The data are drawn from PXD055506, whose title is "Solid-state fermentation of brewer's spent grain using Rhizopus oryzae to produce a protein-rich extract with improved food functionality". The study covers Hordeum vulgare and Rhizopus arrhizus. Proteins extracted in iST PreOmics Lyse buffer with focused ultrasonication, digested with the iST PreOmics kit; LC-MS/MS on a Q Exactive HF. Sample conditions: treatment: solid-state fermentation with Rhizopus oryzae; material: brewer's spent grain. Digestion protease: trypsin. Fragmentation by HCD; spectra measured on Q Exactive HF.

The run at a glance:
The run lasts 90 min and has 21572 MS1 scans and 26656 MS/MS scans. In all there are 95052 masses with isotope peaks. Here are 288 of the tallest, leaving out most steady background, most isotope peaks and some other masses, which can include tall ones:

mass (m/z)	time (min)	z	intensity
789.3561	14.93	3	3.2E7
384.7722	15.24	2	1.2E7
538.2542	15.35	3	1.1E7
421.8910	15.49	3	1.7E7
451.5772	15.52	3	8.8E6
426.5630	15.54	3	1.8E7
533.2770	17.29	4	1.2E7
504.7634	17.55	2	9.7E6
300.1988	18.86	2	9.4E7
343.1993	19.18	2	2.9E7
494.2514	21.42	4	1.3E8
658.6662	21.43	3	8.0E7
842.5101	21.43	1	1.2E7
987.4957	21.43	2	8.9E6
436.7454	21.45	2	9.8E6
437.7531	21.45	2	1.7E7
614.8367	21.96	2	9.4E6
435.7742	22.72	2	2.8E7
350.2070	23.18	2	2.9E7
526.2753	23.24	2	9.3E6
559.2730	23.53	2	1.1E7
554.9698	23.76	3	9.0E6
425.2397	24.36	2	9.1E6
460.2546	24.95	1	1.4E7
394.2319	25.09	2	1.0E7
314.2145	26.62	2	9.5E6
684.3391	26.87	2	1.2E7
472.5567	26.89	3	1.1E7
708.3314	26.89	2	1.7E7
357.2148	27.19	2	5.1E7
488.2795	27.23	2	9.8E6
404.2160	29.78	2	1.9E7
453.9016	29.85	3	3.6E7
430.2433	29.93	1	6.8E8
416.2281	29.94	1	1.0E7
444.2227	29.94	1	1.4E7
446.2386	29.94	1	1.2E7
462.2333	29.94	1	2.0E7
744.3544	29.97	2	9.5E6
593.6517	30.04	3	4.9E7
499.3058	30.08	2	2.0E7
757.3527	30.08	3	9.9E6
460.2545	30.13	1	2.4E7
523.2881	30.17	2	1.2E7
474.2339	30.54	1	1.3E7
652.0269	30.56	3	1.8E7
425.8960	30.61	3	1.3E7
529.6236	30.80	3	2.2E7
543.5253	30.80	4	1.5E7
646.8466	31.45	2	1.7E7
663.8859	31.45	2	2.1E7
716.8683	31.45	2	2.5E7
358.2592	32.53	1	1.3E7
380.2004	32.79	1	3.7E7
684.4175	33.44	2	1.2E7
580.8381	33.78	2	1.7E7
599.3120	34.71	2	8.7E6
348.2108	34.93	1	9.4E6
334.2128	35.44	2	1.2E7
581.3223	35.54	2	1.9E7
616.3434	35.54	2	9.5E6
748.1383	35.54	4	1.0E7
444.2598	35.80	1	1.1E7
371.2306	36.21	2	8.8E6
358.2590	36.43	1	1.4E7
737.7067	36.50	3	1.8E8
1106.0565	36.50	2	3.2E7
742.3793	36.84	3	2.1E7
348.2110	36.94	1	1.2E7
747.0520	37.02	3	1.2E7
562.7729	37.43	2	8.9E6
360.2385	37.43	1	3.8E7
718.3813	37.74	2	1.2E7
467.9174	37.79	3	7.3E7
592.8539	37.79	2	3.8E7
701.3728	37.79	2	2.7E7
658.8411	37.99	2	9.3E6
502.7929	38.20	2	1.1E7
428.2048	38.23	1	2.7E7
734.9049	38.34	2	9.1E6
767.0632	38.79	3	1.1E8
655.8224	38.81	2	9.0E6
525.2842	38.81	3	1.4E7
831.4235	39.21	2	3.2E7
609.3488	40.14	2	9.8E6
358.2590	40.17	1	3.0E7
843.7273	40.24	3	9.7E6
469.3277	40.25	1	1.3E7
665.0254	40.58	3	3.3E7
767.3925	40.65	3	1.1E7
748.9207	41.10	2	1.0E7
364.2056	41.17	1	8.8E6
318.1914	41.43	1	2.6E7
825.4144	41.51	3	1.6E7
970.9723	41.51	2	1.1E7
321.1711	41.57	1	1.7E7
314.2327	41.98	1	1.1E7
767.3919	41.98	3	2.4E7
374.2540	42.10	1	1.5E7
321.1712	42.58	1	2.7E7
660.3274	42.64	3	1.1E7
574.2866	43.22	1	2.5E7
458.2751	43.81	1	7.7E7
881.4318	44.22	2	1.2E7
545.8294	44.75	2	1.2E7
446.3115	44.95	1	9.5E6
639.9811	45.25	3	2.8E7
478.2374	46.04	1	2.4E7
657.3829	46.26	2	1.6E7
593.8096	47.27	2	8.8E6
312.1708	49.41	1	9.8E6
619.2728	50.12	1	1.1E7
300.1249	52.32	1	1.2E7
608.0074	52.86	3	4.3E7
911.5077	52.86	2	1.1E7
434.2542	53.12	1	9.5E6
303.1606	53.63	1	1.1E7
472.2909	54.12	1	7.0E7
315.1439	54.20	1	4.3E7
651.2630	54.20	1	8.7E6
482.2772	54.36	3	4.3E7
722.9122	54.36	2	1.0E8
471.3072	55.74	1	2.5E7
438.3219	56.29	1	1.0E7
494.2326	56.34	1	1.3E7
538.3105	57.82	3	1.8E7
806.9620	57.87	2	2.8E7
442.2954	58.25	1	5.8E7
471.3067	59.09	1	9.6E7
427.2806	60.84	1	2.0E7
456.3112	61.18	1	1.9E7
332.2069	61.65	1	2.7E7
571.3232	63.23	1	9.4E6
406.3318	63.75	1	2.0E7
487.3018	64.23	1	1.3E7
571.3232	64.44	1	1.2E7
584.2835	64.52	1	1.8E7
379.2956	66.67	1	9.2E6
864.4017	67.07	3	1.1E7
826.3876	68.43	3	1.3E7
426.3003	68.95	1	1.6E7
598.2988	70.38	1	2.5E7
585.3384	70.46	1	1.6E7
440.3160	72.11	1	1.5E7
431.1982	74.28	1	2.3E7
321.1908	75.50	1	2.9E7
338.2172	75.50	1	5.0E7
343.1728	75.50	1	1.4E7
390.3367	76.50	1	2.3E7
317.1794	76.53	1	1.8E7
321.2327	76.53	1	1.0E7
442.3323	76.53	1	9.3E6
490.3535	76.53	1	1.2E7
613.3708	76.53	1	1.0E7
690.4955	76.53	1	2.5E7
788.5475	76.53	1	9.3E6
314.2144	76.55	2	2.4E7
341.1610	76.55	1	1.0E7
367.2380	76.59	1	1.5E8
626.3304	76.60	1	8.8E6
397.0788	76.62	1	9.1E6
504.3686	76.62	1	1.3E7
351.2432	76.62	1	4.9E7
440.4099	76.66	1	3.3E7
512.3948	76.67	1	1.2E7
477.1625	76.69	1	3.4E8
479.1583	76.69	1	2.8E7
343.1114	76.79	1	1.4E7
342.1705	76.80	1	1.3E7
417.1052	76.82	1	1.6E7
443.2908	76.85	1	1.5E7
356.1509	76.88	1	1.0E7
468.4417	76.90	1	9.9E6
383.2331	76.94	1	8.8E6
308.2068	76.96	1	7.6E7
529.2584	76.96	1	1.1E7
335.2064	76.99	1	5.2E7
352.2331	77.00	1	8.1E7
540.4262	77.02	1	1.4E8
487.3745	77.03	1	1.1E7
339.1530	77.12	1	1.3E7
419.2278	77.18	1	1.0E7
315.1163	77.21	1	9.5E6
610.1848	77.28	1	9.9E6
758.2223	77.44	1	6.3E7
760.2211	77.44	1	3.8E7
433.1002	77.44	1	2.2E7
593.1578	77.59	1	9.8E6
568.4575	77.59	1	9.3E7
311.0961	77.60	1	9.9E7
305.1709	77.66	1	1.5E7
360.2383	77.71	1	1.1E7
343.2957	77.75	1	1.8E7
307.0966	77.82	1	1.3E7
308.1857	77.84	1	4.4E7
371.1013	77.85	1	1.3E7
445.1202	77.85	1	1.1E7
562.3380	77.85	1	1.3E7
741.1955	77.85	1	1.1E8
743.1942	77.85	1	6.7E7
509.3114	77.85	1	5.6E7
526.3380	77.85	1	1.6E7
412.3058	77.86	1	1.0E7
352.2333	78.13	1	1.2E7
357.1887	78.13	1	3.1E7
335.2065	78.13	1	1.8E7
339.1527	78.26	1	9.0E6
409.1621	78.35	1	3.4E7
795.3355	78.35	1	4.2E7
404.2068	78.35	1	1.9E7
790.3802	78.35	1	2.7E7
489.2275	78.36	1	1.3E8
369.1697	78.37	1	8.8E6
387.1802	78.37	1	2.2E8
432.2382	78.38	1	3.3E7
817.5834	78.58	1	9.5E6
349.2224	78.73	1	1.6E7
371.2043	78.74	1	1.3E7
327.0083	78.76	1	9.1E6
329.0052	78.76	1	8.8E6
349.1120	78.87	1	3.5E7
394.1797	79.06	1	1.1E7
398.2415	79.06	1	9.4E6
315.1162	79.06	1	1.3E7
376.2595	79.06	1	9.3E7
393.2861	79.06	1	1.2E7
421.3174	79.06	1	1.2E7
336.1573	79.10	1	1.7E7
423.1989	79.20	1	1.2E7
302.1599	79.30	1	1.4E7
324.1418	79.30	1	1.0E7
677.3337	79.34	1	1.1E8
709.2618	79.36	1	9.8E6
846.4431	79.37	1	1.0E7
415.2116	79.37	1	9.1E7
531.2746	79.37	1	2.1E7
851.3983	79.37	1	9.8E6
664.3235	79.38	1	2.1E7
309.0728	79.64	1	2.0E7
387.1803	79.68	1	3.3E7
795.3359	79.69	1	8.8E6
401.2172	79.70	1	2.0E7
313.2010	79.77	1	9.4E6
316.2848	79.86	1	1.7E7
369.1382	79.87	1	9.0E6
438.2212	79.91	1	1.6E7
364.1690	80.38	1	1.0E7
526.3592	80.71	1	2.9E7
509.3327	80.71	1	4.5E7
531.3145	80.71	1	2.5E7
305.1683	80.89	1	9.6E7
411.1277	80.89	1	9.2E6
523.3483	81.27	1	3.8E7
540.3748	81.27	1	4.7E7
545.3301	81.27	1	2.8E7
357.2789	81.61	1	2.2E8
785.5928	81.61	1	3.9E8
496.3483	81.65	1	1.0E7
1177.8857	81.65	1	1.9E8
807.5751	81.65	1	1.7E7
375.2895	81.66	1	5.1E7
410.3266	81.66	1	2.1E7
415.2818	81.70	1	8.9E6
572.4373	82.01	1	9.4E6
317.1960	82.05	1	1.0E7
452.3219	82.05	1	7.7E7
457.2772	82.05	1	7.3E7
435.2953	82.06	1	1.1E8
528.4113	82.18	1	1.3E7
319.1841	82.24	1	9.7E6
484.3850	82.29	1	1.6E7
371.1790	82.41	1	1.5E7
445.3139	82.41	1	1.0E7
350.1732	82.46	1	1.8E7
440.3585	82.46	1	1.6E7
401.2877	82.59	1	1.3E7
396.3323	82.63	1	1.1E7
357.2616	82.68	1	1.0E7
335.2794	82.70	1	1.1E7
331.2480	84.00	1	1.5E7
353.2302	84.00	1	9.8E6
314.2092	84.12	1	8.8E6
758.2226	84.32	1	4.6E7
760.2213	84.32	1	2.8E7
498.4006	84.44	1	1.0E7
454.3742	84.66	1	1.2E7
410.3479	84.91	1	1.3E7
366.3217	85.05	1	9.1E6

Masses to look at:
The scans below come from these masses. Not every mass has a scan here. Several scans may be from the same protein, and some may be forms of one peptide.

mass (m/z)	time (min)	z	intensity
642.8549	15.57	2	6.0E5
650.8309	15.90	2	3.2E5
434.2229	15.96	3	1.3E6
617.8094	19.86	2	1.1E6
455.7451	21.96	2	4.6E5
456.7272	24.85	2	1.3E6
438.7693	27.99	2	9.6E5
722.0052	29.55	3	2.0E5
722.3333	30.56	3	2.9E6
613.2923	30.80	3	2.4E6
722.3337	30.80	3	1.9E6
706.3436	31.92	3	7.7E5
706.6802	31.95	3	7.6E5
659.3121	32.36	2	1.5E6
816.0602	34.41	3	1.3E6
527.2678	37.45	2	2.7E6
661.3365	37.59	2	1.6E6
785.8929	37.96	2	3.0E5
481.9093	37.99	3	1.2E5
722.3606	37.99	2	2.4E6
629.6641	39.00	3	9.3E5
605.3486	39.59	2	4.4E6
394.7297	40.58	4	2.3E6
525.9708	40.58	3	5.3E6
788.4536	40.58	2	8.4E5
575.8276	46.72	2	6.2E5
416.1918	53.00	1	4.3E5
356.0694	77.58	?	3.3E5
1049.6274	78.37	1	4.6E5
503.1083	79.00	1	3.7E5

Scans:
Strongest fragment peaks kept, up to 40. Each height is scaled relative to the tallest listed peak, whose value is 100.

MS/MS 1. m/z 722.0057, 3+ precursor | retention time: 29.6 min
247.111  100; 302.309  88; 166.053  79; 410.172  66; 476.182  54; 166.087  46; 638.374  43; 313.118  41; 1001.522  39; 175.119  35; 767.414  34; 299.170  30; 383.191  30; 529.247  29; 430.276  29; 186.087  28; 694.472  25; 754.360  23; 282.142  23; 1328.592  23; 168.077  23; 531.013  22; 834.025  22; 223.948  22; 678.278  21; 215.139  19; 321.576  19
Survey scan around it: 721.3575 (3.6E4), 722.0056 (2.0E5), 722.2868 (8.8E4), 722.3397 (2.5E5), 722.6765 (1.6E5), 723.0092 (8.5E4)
Peak labels: 175.119 y1 +R; 430.276 y4 +AAI; 638.374 y6 +AH; 767.414 y7 +E; 1001.522 y9 +YA; 186.087 b2 +QG; 299.170 b3 +I; 168.077 b2-H2O; 282.142 b3-NH3; 383.191 b4-NH3
Peptide: QGITSDAVEDM(+15.99)YAEAHAAIR
Assignment confidence: fairly confident

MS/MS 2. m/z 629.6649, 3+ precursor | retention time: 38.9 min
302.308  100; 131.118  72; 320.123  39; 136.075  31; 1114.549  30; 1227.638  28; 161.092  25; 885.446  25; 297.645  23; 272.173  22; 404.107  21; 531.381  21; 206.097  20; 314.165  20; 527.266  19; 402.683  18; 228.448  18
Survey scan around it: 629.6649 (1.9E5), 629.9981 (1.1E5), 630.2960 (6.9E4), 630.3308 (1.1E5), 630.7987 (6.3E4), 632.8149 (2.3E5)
Peak labels: 272.173 y2 +PR; 885.446 y7; 1114.549 y10 +SAA; 1227.638 y11 +L; 320.123 int GDF; 136.075 imm. Y
Peptide: LQGDFVLSAAYAHELPR
Assignment confidence: fairly confident

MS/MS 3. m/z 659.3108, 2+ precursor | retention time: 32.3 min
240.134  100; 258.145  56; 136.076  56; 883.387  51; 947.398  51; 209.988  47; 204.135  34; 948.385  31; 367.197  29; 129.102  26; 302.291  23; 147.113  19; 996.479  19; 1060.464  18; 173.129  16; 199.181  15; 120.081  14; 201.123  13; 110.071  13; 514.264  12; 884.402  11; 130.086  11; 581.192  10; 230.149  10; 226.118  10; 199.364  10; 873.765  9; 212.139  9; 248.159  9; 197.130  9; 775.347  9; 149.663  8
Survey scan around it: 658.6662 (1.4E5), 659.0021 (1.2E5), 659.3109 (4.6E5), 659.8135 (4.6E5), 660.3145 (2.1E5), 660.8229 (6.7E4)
Peak labels: 147.113 y1 +K; 204.135 y2 +G; 367.197 y3 +Y; 514.264 y4 +F; 775.347 y6 +M(+15.99)N; 947.398 y8 +GD; 1060.464 y9 +L; 258.145 b3 +GSI; 129.102 y1-H2O; 130.086 y1-NH3; 996.479 y9-CH4SO; 240.134 b3-H2O; 230.149 a3; 173.129 int SI-CO; 201.123 int SI; 120.081 imm. F; 136.076 imm. Y
Peptide: GSILGDM(+15.99)NFYGK
Assignment confidence: confident

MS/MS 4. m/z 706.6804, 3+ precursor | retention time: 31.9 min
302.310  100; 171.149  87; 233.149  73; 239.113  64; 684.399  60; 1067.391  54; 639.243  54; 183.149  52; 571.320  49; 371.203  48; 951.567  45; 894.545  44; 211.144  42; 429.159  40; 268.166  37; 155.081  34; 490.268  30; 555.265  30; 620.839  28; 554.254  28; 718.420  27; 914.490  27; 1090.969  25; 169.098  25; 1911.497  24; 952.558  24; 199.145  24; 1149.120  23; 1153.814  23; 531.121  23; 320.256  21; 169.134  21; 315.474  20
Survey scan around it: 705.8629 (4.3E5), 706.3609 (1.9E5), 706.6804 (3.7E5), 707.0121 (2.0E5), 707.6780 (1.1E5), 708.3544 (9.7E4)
Peak labels: 371.203 y3 +HSK; 571.320 y5 +TV; 684.399 y6 +I; 894.545 y8 +PL; 951.567 y9 +G; 639.243 b6; 1067.391 b10; 268.166 int GPL; 429.159 int DPDT
Peptide: VGYGM(+15.99)DPDTDVGPLITVHSK isolated at M+1
Assignment confidence: fairly confident

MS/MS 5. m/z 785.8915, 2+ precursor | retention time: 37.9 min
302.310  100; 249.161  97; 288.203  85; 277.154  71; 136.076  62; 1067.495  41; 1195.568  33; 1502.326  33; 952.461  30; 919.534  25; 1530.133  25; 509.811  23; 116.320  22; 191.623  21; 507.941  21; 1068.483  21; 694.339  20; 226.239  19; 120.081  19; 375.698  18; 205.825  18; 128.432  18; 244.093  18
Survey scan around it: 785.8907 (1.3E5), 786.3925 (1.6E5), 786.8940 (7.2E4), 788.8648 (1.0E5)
Peak labels: 288.203 y2 +IR; 952.461 y8; 1067.495 y9 +D; 1195.568 y10 +Q; 277.154 b2 +YL; 249.161 a2; 244.093 int QD; 120.081 imm. F; 136.076 imm. Y
Peptide: YLVQDTFTEADIR
Assignment confidence: fairly confident

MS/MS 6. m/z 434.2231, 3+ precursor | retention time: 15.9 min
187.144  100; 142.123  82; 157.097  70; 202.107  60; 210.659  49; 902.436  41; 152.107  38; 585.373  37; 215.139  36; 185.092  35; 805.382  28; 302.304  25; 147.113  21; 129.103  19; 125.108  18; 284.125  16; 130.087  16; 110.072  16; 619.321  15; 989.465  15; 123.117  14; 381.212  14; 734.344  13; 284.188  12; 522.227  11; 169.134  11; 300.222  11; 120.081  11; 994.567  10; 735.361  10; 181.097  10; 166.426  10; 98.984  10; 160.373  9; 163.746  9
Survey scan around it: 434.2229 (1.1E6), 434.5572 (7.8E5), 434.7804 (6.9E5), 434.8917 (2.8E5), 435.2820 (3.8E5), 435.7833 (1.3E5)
Peak labels: 147.113 y1 +K; 381.212 y3 +SF; 619.321 y5 +HT; 734.344 y6 +D; 805.382 y7 +A; 902.436 y8 +P; 989.465 y9 +S; 215.139 b2 +LT; 129.103 y1-H2O; 130.087 y1-NH3; 187.144 a2; 284.125 int PAD; 522.227 int PADHT; 110.072 imm. H; 120.081 imm. F
Peptide: LTPSPADHTSFK
Assignment confidence: confident

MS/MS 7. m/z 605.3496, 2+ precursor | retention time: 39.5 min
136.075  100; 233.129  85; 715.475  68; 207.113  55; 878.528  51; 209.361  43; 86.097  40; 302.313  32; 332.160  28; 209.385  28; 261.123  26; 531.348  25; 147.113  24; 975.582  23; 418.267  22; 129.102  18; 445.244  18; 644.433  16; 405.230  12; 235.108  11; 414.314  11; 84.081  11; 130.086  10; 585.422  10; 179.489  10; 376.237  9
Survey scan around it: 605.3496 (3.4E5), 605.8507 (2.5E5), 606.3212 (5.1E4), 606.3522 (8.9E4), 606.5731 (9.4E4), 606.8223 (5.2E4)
Peak labels: 147.113 y1 +K; 418.267 y4 +GTL; 531.348 y5 +I; 644.433 y6 +I; 715.475 y7 +A; 878.528 y8 +Y; 975.582 y9 +P; 235.108 b2 +YA; 332.160 b3 +P; 129.102 y1-H2O; 130.086 y1-NH3; 207.113 a2; 233.129 int PY-CO; 261.123 int PY; 445.244 int PYAI; 84.081 imm. K-NH3; 86.097 imm. L/I; 136.075 imm. Y
Peptide: YAPYAIIGTLK
Assignment confidence: confident

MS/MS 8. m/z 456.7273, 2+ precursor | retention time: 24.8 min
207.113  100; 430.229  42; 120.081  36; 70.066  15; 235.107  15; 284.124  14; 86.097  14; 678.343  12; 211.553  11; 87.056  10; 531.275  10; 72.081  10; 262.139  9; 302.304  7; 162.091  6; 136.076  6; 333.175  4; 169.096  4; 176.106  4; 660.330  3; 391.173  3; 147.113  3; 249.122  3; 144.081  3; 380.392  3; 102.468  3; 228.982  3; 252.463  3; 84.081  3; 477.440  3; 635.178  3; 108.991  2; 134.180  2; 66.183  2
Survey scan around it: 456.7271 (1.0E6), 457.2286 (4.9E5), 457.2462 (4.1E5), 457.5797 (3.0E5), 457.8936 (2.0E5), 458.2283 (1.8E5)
Peak labels: 147.113 y1 +K; 262.139 y2 +D; 333.175 y3 +A; 430.229 y4 +P; 531.275 y5 +T; 678.343 y6 +F; 235.107 b2 +SF; 660.330 y6-H2O; 207.113 a2; 169.096 int PA; 249.122 int FT; 284.124 int PAD; 70.066 imm. P; 84.081 imm. K-NH3; 120.081 imm. F
Peptide: SFFTPADK
Assignment confidence: confident

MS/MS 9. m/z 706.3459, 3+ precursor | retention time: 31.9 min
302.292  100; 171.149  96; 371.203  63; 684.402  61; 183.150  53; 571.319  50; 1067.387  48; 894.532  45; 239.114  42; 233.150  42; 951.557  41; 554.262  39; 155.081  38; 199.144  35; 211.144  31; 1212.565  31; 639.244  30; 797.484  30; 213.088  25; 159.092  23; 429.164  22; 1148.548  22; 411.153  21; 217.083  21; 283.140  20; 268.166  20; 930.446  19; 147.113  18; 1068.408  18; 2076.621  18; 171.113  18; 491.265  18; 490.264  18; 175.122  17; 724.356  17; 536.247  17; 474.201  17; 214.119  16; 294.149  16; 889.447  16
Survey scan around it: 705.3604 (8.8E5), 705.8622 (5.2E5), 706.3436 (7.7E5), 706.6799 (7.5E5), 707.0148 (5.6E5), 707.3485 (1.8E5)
Peak labels: 147.113 y1 +K; 371.203 y3 +HS; 571.319 y5 +TV; 684.402 y6 +I; 797.484 y7 +L; 894.532 y8 +P; 951.557 y9 +G; 639.244 b6; 1067.387 b10; 268.166 int GPL; 429.164 int DPDT
Peptide: VGYGM(+15.99)DPDTDVGPLITVHSK
Assignment confidence: fairly confident

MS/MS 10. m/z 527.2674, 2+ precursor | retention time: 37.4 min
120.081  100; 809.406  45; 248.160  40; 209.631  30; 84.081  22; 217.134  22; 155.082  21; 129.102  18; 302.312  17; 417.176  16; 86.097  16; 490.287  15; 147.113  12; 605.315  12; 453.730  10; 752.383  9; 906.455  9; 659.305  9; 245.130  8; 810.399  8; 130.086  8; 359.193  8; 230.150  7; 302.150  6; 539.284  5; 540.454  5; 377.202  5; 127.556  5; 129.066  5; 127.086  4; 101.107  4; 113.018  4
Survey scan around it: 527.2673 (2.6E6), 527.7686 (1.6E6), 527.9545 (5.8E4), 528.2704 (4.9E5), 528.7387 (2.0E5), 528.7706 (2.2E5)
Peak labels: 147.113 y1 +K; 248.160 y2 +T; 377.202 y3 +E; 490.287 y4 +I; 605.315 y5 +D; 752.383 y6 +F; 809.406 y7 +G; 906.455 y8 +P; 453.730 y8²⁺; 245.130 b2 +FP; 302.150 b3 +G; 129.102 y1-H2O; 130.086 y1-NH3; 230.150 y2-H2O; 359.193 y3-H2O; 217.134 a2; 127.086 int PG-CO; 155.082 int PG; 417.176 int PGFD; 659.305 int PGFDIE; 84.081 imm. K-NH3; 86.097 imm. L/I; 101.107 imm. K; 120.081 imm. F
Peptide: FPGFDIETK
Assignment confidence: confident

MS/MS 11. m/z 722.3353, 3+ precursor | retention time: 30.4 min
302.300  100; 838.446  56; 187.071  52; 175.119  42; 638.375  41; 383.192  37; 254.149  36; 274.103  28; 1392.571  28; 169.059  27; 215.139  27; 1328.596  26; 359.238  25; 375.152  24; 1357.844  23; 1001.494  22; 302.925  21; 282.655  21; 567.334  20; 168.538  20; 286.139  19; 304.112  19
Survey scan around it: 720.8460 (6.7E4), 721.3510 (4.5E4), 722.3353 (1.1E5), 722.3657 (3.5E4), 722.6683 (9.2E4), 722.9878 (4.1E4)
Peak labels: 175.119 y1 +R; 359.238 y3 +AI; 567.334 y5 +HA; 638.375 y6 +A; 838.446 y8 +AE; 187.071 b2 +EG; 169.059 b2-H2O; 383.192 b4-H2O; 215.139 int IT; 274.103 int SDA; 286.139 int DAV; 304.112 int TSD; 375.152 int TSDA
Peptide: EGITSDAVEDM(+15.99)YAEAHAAIR
Assignment confidence: fairly confident

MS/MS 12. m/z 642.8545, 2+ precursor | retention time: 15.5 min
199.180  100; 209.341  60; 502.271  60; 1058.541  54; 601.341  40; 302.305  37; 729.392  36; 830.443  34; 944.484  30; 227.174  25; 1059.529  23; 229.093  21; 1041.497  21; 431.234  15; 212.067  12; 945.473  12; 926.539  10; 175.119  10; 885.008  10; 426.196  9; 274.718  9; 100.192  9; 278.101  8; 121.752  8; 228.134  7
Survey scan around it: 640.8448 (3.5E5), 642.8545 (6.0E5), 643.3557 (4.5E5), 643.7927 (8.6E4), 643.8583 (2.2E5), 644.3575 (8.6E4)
Peak labels: 175.119 y1 +R; 431.234 y3 +QQ; 502.271 y4 +A; 601.341 y5 +V; 729.392 y6 +Q; 830.443 y7 +T; 944.484 y8 +N; 1058.541 y9 +N; 227.174 b2 +LI; 1041.497 y9-NH3; 199.180 a2; 228.134 int IN; 229.093 int NN
Peptide: LINNTQVAQQR
Assignment confidence: confident

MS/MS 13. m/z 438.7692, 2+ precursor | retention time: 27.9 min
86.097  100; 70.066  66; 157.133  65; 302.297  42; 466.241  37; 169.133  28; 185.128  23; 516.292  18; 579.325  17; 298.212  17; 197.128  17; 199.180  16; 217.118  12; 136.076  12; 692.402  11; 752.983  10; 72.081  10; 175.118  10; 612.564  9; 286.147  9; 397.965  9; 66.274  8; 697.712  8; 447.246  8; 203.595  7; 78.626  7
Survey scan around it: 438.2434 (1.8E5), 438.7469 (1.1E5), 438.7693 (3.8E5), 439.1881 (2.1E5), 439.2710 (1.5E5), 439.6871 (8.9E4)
Peak labels: 175.118 y1 +R; 466.241 y4 +YAG; 579.325 y5 +I; 692.402 y6 +L; 185.128 b2 +AI; 298.212 b3 +L; 286.147 y3-NH3; 157.133 a2; 86.097 imm. L/I; 136.076 imm. Y
Peptide: AILIYAGR
Assignment confidence: fairly confident

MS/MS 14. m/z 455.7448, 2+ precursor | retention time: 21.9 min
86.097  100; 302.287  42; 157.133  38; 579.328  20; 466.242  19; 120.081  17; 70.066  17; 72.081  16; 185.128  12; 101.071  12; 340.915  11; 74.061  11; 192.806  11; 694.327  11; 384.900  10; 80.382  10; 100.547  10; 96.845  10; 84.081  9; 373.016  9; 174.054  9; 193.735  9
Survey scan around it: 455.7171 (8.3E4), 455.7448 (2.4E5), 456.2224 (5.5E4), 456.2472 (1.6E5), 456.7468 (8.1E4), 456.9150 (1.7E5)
Peak labels: 466.242 y4; 579.328 y5 +I; 185.128 b2 +AI; 157.133 a2; 86.097 imm. L/I
Peptide: AIM(+15.99)IYAGR
Assignment confidence: fairly confident

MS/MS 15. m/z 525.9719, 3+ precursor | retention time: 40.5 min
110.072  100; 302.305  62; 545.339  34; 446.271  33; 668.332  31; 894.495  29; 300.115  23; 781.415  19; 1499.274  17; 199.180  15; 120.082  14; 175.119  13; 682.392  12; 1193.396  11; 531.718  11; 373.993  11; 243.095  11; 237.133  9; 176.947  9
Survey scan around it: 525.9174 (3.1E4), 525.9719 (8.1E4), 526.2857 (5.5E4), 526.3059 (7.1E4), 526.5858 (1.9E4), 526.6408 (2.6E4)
Peak labels: 175.119 y1 +R; 446.271 y4 +LTG; 545.339 y5 +V; 682.392 y6 +H; 668.332 b6; 781.415 b7 +L; 894.495 b8 +I; 237.133 int HV; 110.072 imm. H
Peptide: DLARPDLIHVLTGR
Assignment confidence: fairly confident

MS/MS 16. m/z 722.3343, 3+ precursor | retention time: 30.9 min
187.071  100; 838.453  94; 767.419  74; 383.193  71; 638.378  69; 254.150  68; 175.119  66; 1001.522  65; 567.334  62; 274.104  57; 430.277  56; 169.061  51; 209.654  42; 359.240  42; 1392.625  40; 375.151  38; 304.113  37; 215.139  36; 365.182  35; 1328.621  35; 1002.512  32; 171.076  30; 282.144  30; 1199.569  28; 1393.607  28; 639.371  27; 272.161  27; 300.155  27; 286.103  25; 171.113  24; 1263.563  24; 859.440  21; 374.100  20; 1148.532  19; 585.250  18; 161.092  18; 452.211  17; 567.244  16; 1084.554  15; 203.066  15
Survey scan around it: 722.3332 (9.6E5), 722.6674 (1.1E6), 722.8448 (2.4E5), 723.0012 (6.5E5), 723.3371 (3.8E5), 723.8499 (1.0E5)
Same precursor as scan 11 and at about the same time. The peaks in common include that scan's b2, y1, y3, y5, y6 and y8.
Peak labels: 175.119 y1 +R; 359.240 y3 +AI; 430.277 y4 +A; 567.334 y5 +H; 638.378 y6 +A; 767.419 y7 +E; 838.453 y8 +A; 1001.522 y9 +Y; 1263.563 y11 +DM(+15.99); 1392.625 y12 +E; 187.071 b2 +EG; 300.155 b3 +I; 1084.554 y10-CH4SO; 1328.621 y12-CH4SO; 169.061 b2-H2O; 282.144 b3-H2O; 383.193 b4-H2O; 585.250 b6-H2O; 272.161 a3; 171.113 int GI; 203.066 int SD; 215.139 int IT; 274.104 int SDA; 286.103 int TSD-H2O; 304.113 int TSD; 375.151 int TSDA
Peptide: EGITSDAVEDM(+15.99)YAEAHAAIR
Assignment confidence: confident

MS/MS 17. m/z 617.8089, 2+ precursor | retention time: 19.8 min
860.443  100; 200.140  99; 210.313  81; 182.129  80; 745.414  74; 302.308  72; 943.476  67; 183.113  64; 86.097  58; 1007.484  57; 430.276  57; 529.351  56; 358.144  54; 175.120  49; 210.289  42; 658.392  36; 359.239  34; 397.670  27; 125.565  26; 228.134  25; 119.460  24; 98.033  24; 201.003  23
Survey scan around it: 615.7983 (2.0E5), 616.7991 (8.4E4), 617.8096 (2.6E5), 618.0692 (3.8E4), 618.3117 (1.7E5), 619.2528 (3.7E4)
Peak labels: 175.120 y1 +R; 359.239 y3 +AI; 430.276 y4 +A; 529.351 y5 +V; 658.392 y6 +E; 745.414 y7 +S; 860.443 y8 +D; 1007.484 y9 +M(+15.99); 228.134 b2 +QV; 358.144 b3-NH3; 200.140 a2; 86.097 imm. L/I
Peptide: QVM(+15.99)DSEVAAIR
Assignment confidence: confident

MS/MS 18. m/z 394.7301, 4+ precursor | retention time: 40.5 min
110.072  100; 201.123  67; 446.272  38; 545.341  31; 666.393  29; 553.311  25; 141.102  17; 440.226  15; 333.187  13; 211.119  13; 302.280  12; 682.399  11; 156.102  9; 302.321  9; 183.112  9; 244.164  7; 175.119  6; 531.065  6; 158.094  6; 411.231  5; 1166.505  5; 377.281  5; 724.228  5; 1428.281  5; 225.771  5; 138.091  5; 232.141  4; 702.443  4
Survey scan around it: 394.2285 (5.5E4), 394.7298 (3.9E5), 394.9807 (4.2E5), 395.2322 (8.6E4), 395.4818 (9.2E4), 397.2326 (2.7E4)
Same neutral mass as scan 15, in a different charge state and at about the same time. Shared peaks include that scan's y1, y4, y5 and y6.
Peak labels: 175.119 y1 +R; 232.141 y2 +G; 333.187 y3 +T; 446.272 y4 +L; 545.341 y5 +V; 682.399 y6 +H; 553.311 b5; 158.094 y1-NH3; 201.123 a2; 440.226 int ARPD; 110.072 imm. H
Peptide: DLARPDLIHVLTGR
Assignment confidence: confident

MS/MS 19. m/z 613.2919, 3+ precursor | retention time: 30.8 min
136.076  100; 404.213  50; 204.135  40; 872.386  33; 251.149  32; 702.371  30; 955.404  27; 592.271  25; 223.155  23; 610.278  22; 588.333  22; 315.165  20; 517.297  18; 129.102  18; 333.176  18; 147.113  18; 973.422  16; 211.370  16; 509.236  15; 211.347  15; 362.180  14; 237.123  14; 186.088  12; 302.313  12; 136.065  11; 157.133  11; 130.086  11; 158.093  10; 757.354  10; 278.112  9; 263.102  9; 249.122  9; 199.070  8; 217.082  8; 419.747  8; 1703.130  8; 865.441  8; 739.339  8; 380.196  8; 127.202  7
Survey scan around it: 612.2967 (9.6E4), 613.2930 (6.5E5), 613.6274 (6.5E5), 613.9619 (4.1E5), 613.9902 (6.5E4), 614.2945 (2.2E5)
Peak labels: 147.113 y1 +K; 204.135 y2 +G; 333.176 y3 +E; 404.213 y4 +A; 517.297 y5 +I; 588.333 y6 +A; 702.371 y7 +N; 865.441 y8 +Y; 251.149 b2 +HL; 380.196 b3 +E; 509.236 b4 +E; 610.278 b5 +T; 757.354 b6 +F; 872.386 b7 +D; 973.422 b8 +T; 129.102 y1-H2O; 130.086 y1-NH3; 315.165 y3-H2O; 362.180 b3-H2O; 592.271 b5-H2O; 739.339 b6-H2O; 955.404 b8-H2O; 223.155 a2; 158.093 int NA-CO; 186.088 int NA; 199.070 int DT-H2O; 217.082 int DT; 249.122 int TF; 263.102 int FD; 278.112 int YN; 136.076 imm. Y
Peptide: HLEETFDTYNAIAEGK
Assignment confidence: confident

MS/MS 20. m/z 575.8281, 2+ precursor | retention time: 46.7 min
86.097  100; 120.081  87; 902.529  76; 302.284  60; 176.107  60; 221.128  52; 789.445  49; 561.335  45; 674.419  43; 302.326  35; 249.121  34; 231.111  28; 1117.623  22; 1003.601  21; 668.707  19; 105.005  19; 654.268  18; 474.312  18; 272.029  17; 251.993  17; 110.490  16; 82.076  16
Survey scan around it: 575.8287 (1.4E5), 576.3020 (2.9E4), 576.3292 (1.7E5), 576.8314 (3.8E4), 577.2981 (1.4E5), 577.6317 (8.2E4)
Peak labels: 561.335 y5; 674.419 y6 +L; 789.445 y7 +D; 902.529 y8 +L; 249.121 b2 +FT; 231.111 b2-H2O; 221.128 a2; 86.097 imm. L/I; 120.081 imm. F
Peptide: FTLDLSLVSR
Assignment confidence: confident

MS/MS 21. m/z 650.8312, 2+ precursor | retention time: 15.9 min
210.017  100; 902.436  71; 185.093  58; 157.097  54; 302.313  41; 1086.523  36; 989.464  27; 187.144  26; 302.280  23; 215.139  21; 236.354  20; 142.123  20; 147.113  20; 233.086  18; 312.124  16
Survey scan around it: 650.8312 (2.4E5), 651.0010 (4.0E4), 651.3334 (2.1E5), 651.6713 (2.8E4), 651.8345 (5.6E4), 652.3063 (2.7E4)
The same neutral mass as scan 6, in a different charge state and at about the same time. Recurring here: that scan's b2, y1, y8 and y9.
Peak labels: 147.113 y1 +K; 902.436 y8; 989.464 y9 +S; 1086.523 y10 +P; 215.139 b2 +LT; 187.144 a2
Peptide: LTPSPADHTSFK
Assignment confidence: fairly confident

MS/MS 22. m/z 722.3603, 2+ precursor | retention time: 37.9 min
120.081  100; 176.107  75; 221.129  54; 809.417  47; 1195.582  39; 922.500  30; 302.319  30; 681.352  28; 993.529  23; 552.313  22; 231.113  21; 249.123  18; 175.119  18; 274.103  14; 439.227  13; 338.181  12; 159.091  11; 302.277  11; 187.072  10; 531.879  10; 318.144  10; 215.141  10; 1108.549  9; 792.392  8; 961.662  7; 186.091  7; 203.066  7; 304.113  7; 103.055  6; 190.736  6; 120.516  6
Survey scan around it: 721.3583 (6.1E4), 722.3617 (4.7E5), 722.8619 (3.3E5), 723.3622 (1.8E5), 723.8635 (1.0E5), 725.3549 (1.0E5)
Peak labels: 175.119 y1 +R; 338.181 y2 +Y; 439.227 y3 +T; 552.313 y4 +L; 681.352 y5 +E; 809.417 y6 +Q; 922.500 y7 +L; 993.529 y8 +A; 1108.549 y9 +D; 1195.582 y10 +S; 249.123 b2 +FT; 792.392 y6-NH3; 231.113 b2-H2O; 318.144 b3-H2O; 221.129 a2; 187.072 int DA; 203.066 int SD; 274.103 int SDA; 304.113 int TSD; 120.081 imm. F
Peptide: FTSDALQELTYR
Assignment confidence: confident

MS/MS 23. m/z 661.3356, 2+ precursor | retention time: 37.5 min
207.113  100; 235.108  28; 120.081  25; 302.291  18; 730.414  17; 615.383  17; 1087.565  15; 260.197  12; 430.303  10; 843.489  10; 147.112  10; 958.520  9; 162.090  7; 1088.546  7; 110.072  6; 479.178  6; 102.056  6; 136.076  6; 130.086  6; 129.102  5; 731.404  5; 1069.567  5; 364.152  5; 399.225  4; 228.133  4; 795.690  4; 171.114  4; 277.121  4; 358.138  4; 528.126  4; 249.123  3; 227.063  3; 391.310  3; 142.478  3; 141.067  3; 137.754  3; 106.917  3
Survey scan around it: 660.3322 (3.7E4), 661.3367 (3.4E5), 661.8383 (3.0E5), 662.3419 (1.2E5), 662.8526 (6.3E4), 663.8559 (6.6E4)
Peak labels: 147.112 y1 +K; 260.197 y2 +L; 430.303 y4 +GI; 615.383 y6 +GQ; 730.414 y7 +D; 843.489 y8 +L; 958.520 y9 +D; 1087.565 y10 +E; 235.108 b2 +SF; 364.152 b3 +E; 479.178 b4 +D; 129.102 y1-H2O; 130.086 y1-NH3; 207.113 a2; 171.114 int GI; 249.123 int FE-CO; 277.121 int FE; 358.138 int DGQG; 102.056 imm. E; 120.081 imm. F
Peptide: SFEDLDGQGILK
Assignment confidence: confident

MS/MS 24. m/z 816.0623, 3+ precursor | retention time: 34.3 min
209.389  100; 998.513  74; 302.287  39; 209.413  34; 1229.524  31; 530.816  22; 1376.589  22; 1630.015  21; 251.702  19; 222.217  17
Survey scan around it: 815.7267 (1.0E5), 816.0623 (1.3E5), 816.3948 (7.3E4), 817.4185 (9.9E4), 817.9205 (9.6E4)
Peak labels: 998.513 y9; 1229.524 b11; 1376.589 b12 +F
Peptide: ISYHPSSQEAEFAPQGGAWNLR isolated at M+1
Assignment confidence: tentative

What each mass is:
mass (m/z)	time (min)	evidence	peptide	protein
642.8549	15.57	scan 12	LINNTQVAQQR	a variant or close relative of fumarate reductase (NADH) (A0A9P7C9L2)
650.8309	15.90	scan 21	LTPSPADHTSFK	Piwi-domain-containing protein (A0A9P6YMN0)
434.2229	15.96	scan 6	LTPSPADHTSFK	Piwi-domain-containing protein (A0A9P6YMN0)
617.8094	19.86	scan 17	QVM(+15.99)DSEVAAIR	Piwi-domain-containing protein (A0A9P6YMN0)
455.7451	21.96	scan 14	AIM(+15.99)IYAGR	a variant or close relative of fumarate reductase (NADH) (A0A9P7C9L2)
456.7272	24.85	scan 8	SFFTPADK	Piwi-domain-containing protein (A0A9P6YMN0)
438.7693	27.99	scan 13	AILIYAGR	fumarate reductase (NADH) (A0A9P7C9L2)
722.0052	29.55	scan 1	QGITSDAVEDM(+15.99)YAEAHAAIR	Large ribosomal subunit protein uL18 C-terminal eukaryotes domain-containing protein (A0A9P7CD06)
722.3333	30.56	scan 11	EGITSDAVEDM(+15.99)YAEAHAAIR	Large ribosomal subunit protein uL18 C-terminal eukaryotes domain-containing protein (A0A9P7CD06) (or a close relative)
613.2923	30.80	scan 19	HLEETFDTYNAIAEGK	fumarate reductase (NADH) (A0A9P7C9L2)
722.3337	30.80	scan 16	EGITSDAVEDM(+15.99)YAEAHAAIR	Large ribosomal subunit protein uL18 C-terminal eukaryotes domain-containing protein (A0A9P7CD06) (or a close relative)
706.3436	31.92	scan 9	VGYGM(+15.99)DPDTDVGPLITVHSK	methylmalonate-semialdehyde dehydrogenase (CoA acylating) (A0A9P7BQ29)
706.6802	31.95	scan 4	VGYGM(+15.99)DPDTDVGPLITVHSK isolated at M+1	methylmalonate-semialdehyde dehydrogenase (CoA acylating) (A0A9P7BQ29)
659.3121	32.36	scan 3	GSILGDM(+15.99)NFYGK	methylmalonate-semialdehyde dehydrogenase (CoA acylating) (A0A9P7BQ29)
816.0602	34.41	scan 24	ISYHPSSQEAEFAPQGGAWNLR isolated at M+1 (uncertain)	Piwi-domain-containing protein (A0A9P6YMN0), if the peptide is right
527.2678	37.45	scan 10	FPGFDIETK	Large ribosomal subunit protein uL18 C-terminal eukaryotes domain-containing protein (A0A9P7CD06)
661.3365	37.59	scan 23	SFEDLDGQGILK	Piwi-domain-containing protein (A0A9P6YMN0)
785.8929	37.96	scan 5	YLVQDTFTEADIR	GST C-terminal domain-containing protein (A0A9P7C499)
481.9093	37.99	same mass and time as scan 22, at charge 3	FTSDALQELTYR	Piwi-domain-containing protein (A0A9P6YMN0)
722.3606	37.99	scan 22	FTSDALQELTYR	Piwi-domain-containing protein (A0A9P6YMN0)
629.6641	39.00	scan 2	LQGDFVLSAAYAHELPR	Large ribosomal subunit protein uL18 C-terminal eukaryotes domain-containing protein (A0A9P7CD06)
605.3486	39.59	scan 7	YAPYAIIGTLK	fumarate reductase (NADH) (A0A9P7C9L2)
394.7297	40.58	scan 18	DLARPDLIHVLTGR	fumarate reductase (NADH) (A0A9P7C9L2)
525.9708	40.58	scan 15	DLARPDLIHVLTGR	fumarate reductase (NADH) (A0A9P7C9L2)
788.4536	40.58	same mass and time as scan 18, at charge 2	DLARPDLIHVLTGR	fumarate reductase (NADH) (A0A9P7C9L2)
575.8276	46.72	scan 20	FTLDLSLVSR	fumarate reductase (NADH) (A0A9P7C9L2)
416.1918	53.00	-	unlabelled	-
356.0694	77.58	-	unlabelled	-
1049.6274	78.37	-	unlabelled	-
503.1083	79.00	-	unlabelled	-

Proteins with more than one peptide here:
- Scans 1, 2, 10, 11 and 16: 4 peptides of Large ribosomal subunit protein uL18 C-terminal eukaryotes domain-containing protein (G6F51_004667, A0A9P7CD06). These scans cover residues 69-85, 180-188 and 229-248 of its 291 residues. 1 of the peptides could also come from a close relative.
- Scans 3, 4 and 9: 2 peptides of methylmalonate-semialdehyde dehydrogenase (CoA acylating) (G6F64_008938, A0A9P7BQ29). These scans cover residues 342-361 and 486-497 of its 531 residues.
- Scans 6, 8, 17, 21, 22 and 23: 5 peptides of Piwi-domain-containing protein (G6F51_001133, A0A9P6YMN0). These scans cover residues 61-72, 170-177, 272-283, 664-674 and 759-770 of its 841 residues. Scan 24 may belong here too.
- Scans 7, 12, 13, 14, 15, 18, 19 and 20: 7 peptides of fumarate reductase (NADH) (G6F51_007748, A0A9P7C9L2) or of its close relatives.